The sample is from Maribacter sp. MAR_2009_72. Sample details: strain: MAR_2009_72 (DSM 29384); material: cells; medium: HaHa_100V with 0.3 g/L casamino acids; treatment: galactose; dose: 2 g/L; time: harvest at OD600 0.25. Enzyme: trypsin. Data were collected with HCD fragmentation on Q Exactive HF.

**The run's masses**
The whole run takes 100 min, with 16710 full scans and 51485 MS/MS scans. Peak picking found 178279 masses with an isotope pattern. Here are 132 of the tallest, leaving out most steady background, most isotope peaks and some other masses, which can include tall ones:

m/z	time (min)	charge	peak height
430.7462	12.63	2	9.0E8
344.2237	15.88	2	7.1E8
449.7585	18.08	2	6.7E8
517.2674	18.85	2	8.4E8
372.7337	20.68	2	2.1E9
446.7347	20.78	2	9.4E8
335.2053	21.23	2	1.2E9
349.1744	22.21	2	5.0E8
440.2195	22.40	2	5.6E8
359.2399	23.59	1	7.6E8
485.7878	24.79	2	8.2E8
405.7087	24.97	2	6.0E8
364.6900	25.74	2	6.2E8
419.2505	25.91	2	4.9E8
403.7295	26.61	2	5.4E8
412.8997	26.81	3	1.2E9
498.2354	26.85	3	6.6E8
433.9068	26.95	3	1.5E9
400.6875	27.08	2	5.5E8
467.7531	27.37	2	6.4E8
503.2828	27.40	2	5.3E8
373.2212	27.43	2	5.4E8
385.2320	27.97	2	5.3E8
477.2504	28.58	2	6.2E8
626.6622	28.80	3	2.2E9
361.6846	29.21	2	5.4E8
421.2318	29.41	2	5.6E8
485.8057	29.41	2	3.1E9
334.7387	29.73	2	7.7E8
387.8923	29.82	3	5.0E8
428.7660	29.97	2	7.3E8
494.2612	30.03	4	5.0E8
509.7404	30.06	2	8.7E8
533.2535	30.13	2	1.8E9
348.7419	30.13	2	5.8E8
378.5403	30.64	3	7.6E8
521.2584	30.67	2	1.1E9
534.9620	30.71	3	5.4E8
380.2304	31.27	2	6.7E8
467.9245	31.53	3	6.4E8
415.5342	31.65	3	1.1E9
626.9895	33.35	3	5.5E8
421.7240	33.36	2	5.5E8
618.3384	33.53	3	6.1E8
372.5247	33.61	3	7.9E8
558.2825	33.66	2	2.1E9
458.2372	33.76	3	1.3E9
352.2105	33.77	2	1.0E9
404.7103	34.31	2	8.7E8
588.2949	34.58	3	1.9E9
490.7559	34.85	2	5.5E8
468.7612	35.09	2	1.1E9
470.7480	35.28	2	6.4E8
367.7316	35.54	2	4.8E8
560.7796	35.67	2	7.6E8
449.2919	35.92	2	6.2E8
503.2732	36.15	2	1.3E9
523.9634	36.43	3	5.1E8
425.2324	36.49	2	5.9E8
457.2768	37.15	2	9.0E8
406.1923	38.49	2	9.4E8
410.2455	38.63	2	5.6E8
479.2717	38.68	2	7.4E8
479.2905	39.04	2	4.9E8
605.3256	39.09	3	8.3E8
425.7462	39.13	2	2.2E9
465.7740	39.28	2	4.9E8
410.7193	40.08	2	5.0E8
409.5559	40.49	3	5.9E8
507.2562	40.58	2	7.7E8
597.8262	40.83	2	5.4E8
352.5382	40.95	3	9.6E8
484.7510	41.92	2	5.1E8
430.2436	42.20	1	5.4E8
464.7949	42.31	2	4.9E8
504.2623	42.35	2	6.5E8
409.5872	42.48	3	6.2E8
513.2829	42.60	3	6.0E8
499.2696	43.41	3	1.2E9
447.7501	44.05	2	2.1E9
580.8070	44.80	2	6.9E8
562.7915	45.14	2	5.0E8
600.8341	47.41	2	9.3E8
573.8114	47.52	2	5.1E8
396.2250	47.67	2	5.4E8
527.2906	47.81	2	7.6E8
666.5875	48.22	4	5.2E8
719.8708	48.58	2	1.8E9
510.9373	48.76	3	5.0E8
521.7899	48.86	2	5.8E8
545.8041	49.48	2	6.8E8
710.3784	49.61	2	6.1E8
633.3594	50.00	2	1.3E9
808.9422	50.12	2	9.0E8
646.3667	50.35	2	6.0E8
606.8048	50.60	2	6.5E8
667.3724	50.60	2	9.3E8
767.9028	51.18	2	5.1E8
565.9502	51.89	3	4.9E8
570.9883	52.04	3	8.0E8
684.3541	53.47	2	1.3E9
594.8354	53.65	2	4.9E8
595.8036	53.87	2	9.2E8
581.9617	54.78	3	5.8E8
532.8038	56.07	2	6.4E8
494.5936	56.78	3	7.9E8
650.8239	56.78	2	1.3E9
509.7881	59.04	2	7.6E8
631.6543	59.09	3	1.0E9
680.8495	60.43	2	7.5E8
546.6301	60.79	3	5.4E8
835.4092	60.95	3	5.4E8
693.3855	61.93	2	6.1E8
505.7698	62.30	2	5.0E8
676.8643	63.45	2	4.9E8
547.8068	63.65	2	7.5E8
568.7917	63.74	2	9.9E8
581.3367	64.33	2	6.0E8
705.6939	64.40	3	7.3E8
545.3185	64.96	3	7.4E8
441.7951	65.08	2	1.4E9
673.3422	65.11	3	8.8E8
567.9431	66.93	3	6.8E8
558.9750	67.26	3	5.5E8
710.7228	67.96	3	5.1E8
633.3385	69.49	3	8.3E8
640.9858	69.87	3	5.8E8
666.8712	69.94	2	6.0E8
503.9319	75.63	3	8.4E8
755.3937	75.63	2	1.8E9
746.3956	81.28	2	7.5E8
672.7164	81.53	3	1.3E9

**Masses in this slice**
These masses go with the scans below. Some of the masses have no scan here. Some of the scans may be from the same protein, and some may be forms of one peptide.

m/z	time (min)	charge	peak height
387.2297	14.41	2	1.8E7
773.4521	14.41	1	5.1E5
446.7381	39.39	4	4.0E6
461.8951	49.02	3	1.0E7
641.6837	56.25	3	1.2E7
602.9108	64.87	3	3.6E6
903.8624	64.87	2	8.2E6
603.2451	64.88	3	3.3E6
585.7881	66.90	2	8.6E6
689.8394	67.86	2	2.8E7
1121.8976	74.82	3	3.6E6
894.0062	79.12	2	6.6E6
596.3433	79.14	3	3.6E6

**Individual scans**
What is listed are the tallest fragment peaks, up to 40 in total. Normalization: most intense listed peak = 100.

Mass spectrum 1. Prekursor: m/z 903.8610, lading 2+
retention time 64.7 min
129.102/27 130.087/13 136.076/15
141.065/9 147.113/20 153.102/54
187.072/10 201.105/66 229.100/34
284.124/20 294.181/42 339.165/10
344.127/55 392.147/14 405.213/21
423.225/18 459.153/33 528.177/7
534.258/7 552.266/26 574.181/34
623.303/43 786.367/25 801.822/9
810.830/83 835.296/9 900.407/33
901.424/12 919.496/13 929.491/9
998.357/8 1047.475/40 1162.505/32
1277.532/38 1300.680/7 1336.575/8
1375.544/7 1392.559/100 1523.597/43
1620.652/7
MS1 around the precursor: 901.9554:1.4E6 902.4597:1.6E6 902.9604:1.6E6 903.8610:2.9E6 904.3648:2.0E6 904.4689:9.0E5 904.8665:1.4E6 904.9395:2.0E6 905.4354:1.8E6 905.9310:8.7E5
Proposed sequence: ADPMDDDFNYAEEFK
Posterior probability: 99%
Explained peaks: 147.113: y1, 294.181: y2, 423.225: y3, 552.266: y4, 623.303: y5, 786.367: y6, 900.407: y7, 1047.475: y8, 1162.505: y9, 1277.532: y10, 1392.559: y11, 1523.597: y12, 1620.652: y13, 810.830: y13^2, 187.072: b2, 284.124: b3, 129.102: y1-H2O, 130.087: y1-NH3, 405.213: y3-H2O, 534.258: y4-H2O, 1375.544: y11-NH3, 801.822: y13-H2O^2, 201.105: internal PM-CO, 229.100: internal PM, 344.127: internal DPM, 459.153: internal DPMD, 574.181: internal PMDDD, 136.076: Y immonium

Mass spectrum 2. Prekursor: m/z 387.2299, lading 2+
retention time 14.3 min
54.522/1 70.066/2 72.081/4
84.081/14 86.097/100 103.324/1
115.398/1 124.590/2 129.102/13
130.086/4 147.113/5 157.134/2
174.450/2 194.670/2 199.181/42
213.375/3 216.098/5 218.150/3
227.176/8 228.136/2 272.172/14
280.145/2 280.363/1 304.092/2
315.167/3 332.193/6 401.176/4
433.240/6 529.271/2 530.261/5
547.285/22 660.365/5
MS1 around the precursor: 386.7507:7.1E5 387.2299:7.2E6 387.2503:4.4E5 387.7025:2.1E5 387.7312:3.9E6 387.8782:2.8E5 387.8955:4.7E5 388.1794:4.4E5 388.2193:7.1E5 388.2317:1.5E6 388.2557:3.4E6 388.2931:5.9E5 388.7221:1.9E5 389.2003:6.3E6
Proposed sequence: LLNTNAK
Posterior probability: 99%
Explained peaks: 147.113: y1, 218.150: y2, 332.193: y3, 433.240: y4, 547.285: y5, 660.365: y6, 227.176: b2, 129.102: y1-H2O, 130.086: y1-NH3, 315.167: y3-NH3, 529.271: y5-H2O, 530.261: y5-NH3, 199.181: a2, 216.098: internal NT, 228.136: internal LN, 401.176: internal NTNA, 84.081: K-NH3 immonium, 86.097: L/I immonium

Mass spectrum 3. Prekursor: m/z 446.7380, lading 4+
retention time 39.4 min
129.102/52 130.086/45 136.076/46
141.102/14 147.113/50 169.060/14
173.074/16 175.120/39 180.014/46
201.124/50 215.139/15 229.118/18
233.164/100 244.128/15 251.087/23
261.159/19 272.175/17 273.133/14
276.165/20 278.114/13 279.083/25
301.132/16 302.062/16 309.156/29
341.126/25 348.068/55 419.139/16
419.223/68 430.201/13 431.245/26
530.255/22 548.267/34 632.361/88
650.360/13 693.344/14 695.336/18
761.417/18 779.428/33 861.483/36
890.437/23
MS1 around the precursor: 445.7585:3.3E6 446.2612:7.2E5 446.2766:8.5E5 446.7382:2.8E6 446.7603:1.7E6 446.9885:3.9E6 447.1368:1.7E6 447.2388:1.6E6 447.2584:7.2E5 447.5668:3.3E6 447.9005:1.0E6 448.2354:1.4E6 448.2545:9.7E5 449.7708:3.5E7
Proposed sequence: EVKNYELQYELLNK isolated at M+1
Posterior probability: 30%
Competing matches: FITHGPQLSDIQHYK (confidence 20%)
Explained peaks (top candidate): 147.113: y1, 261.159: y2, 779.428: y6, 229.118: b2, 129.102: y1-H2O, 130.086: y1-NH3, 244.128: y2-NH3, 761.417: y6-H2O, 309.156: b5-NH3^2, 201.124: a2, 136.076: Y immonium

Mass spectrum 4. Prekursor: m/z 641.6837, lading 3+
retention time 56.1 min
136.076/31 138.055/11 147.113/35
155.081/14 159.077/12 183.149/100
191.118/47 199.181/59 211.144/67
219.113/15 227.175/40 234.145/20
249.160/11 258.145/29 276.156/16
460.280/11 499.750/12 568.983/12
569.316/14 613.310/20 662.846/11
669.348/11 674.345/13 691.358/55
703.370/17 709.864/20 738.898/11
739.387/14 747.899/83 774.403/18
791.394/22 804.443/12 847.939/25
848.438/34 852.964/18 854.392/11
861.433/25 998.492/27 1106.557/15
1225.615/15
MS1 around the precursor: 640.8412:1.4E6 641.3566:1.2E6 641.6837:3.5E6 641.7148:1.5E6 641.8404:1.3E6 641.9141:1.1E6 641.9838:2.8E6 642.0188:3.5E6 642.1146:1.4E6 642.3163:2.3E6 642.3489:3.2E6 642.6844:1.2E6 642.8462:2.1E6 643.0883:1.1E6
Proposed sequence: AFPIIGVGGIHSAQDAIEK
Posterior probability: 99%
Explained peaks: 147.113: y1, 276.156: y2, 460.280: y4, 774.403: y7, 861.433: y8, 998.492: y9, 499.750: y9^2, 1225.615: y12, 613.310: y12^2, 662.846: y13^2, 691.358: y14^2, 747.899: y15^2, 804.443: y16^2, 852.964: y17^2, 568.983: y17^3, 219.113: b2, 258.145: y2-H2O, 738.898: y15-H2O^2, 739.387: y15-NH3^2, 191.118: a2, 159.077: internal SA, 183.149: internal PI-CO, 199.181: internal II-CO, 211.144: internal PI, 227.175: internal II, 569.316: y17^3+i

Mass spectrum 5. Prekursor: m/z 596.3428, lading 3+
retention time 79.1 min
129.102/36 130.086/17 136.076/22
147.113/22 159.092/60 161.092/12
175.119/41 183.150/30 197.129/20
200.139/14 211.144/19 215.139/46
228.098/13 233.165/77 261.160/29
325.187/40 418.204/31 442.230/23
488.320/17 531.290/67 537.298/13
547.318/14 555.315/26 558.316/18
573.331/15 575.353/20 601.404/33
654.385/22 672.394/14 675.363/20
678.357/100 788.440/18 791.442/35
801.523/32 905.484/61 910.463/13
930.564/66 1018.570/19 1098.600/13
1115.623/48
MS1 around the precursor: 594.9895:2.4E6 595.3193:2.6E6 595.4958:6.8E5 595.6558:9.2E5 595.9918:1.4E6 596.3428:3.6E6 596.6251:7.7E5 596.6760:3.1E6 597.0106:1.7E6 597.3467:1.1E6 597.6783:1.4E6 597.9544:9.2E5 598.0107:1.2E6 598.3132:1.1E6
Proposed sequence: TSGLTIVPLNLFINER
Posterior probability: 99%
Explained peaks: 175.119: y1, 418.204: y3, 531.290: y4, 678.357: y5, 791.442: y6, 905.484: y7, 1018.570: y8, 1115.623: y9, 558.316: y9^2, 573.331: b6, 672.394: b7, 1098.600: y9-NH3, 228.098: b3-H2O, 442.230: b5-H2O, 555.315: b6-H2O, 654.385: b7-H2O, 161.092: a2, 183.150: internal PL-CO, 197.129: internal VP, 211.144: internal PL, 215.139: internal LT, 233.165: internal LF-CO, 261.160: internal LF, 325.187: internal PLN

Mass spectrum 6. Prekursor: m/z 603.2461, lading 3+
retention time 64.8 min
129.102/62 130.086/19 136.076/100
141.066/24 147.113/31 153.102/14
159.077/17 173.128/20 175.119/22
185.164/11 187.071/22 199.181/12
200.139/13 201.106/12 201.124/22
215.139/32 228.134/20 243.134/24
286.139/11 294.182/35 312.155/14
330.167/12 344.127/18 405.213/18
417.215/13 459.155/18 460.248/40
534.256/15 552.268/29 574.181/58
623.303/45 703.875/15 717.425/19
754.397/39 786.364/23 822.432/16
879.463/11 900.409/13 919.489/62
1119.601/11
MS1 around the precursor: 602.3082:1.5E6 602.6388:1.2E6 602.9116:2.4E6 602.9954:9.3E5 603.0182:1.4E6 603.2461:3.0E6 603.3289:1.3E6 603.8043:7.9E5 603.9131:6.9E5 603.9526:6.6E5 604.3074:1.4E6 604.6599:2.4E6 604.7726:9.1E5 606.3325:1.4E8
Proposed sequence: ADPMDDDFNYAEEFK isolated at M+1
Posterior probability: 99%
Explained peaks: 147.113: y1, 294.182: y2, 552.268: y4, 623.303: y5, 312.155: y5^2, 786.364: y6, 900.409: y7, 187.071: b2, 129.102: y1-H2O, 130.086: y1-NH3, 405.213: y3-H2O, 534.256: y4-H2O, 159.077: a2, 344.127: internal DPM, 459.155: internal DPMD, 574.181: internal PMDDD, 136.076: Y immonium

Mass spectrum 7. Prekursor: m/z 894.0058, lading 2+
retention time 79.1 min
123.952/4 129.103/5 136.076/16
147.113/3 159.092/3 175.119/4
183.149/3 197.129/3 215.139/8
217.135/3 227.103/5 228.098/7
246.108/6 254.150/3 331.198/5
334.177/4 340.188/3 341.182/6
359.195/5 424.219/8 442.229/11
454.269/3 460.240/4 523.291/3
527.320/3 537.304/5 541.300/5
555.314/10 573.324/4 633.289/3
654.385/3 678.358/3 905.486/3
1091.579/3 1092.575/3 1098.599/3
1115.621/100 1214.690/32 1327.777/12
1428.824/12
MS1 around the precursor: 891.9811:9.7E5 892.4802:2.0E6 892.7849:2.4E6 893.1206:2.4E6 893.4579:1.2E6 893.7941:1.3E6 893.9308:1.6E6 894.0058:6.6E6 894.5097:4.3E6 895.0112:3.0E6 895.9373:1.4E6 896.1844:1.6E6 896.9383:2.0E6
The same neutral mass as scan 5, in a different charge state and at about the same time. Recurring here: that scan's b6, y1, y5, y7 and y9.
Proposed sequence: TSGLTIVPLNLFINER
Posterior probability: 99%
Explained peaks: 175.119: y1, 678.358: y5, 905.486: y7, 1115.621: y9, 1214.690: y10, 1327.777: y11, 1428.824: y12, 246.108: b3, 359.195: b4, 460.240: b5, 573.324: b6, 1098.599: y9-NH3, 228.098: b3-H2O, 341.182: b4-H2O, 442.229: b5-H2O, 555.314: b6-H2O, 654.385: b7-H2O, 331.198: a4, 197.129: internal VP, 215.139: internal LT

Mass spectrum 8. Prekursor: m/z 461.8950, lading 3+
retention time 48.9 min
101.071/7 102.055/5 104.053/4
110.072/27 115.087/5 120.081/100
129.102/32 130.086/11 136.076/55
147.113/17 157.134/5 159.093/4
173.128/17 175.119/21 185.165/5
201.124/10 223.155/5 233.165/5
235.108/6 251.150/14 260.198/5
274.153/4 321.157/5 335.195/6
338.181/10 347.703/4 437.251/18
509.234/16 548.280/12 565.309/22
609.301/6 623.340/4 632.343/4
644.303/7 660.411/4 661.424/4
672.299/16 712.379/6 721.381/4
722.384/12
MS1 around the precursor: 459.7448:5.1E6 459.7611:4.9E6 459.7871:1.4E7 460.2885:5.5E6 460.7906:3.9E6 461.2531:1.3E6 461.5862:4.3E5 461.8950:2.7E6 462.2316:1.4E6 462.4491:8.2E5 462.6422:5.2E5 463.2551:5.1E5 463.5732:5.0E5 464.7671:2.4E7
Proposed sequence: HLEEYFQVYR
Posterior probability: 99%
Explained peaks: 175.119: y1, 338.181: y2, 437.251: y3, 565.309: y4, 712.379: y5, 251.150: b2, 509.234: b4, 672.299: b5, 321.157: y2-NH3, 548.280: y4-NH3, 223.155: a2, 644.303: a5, 101.071: Q immonium, 102.055: E immonium, 110.072: H immonium, 120.081: F immonium, 136.076: Y immonium

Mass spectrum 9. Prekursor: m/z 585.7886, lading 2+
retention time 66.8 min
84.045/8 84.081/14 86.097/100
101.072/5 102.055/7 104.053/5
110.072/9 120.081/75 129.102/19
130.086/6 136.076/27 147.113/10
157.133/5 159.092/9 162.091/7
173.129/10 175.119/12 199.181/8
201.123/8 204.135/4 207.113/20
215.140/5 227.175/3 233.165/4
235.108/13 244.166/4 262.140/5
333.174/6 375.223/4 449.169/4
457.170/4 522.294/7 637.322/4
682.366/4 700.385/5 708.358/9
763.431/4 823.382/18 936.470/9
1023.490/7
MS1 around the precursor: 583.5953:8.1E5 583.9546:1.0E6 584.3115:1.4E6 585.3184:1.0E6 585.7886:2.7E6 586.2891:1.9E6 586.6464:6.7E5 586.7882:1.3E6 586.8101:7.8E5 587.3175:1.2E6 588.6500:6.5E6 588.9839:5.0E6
Proposed sequence: FSIDADFLDK
Posterior probability: 99%
Explained peaks: 147.113: y1, 262.140: y2, 375.223: y3, 522.294: y4, 637.322: y5, 708.358: y6, 823.382: y7, 936.470: y8, 1023.490: y9, 235.108: b2, 129.102: y1-H2O, 130.086: y1-NH3, 207.113: a2, 173.129: internal SI-CO, 201.123: internal SI, 449.169: internal DADF, 84.081: K-NH3 immonium, 86.097: L/I immonium, 120.081: F immonium

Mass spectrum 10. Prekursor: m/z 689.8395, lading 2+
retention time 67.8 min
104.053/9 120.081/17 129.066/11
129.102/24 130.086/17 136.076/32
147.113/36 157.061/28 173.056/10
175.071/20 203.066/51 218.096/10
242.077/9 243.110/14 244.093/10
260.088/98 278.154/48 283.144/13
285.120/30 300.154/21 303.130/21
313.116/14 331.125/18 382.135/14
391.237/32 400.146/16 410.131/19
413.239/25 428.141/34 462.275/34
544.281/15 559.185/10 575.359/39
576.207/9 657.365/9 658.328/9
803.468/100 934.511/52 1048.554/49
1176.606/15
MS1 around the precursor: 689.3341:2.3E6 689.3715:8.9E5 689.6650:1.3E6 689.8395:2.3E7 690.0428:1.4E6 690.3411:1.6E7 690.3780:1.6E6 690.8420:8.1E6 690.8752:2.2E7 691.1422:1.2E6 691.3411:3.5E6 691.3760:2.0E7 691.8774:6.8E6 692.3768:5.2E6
Proposed sequence: SDGANMLDLALMK
Posterior probability: 99%
Explained peaks: 147.113: y1, 278.154: y2, 391.237: y3, 462.275: y4, 575.359: y5, 803.468: y7, 934.511: y8, 1048.554: y9, 1176.606: y11, 203.066: b2, 260.088: b3, 331.125: b4, 576.207: b6, 129.102: y1-H2O, 130.086: y1-NH3, 242.077: b3-H2O, 313.116: b4-H2O, 428.141: b5-NH3, 559.185: b6-NH3, 175.071: a2, 303.130: a4, 129.066: internal GA, 173.056: internal DG, 243.110: internal GAN, 244.093: internal DGA, 300.154: internal DLA, 413.239: internal LDLA, 104.053: M immonium

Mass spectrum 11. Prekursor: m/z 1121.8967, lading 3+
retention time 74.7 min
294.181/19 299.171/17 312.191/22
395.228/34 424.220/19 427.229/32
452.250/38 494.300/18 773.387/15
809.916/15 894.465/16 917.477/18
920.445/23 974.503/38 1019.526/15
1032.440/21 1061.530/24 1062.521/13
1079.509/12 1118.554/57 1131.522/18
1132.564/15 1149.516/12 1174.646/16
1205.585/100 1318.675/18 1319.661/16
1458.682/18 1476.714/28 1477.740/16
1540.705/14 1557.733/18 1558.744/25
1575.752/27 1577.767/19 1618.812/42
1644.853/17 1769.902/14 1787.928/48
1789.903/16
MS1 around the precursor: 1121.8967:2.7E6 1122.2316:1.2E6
Proposed sequence: none found

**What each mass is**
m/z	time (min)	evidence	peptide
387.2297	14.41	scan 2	LLNTNAK
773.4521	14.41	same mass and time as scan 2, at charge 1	LLNTNAK
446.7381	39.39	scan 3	EVKNYELQYELLNK isolated at M+1 (only a guess)
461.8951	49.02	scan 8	HLEEYFQVYR
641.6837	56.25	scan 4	AFPIIGVGGIHSAQDAIEK
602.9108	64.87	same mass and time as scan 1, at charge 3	ADPMDDDFNYAEEFK
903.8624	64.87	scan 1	ADPMDDDFNYAEEFK
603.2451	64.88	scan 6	ADPMDDDFNYAEEFK isolated at M+1
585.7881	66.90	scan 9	FSIDADFLDK
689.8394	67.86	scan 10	SDGANMLDLALMK
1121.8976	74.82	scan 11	unlabelled
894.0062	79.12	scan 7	TSGLTIVPLNLFINER
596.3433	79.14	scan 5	TSGLTIVPLNLFINER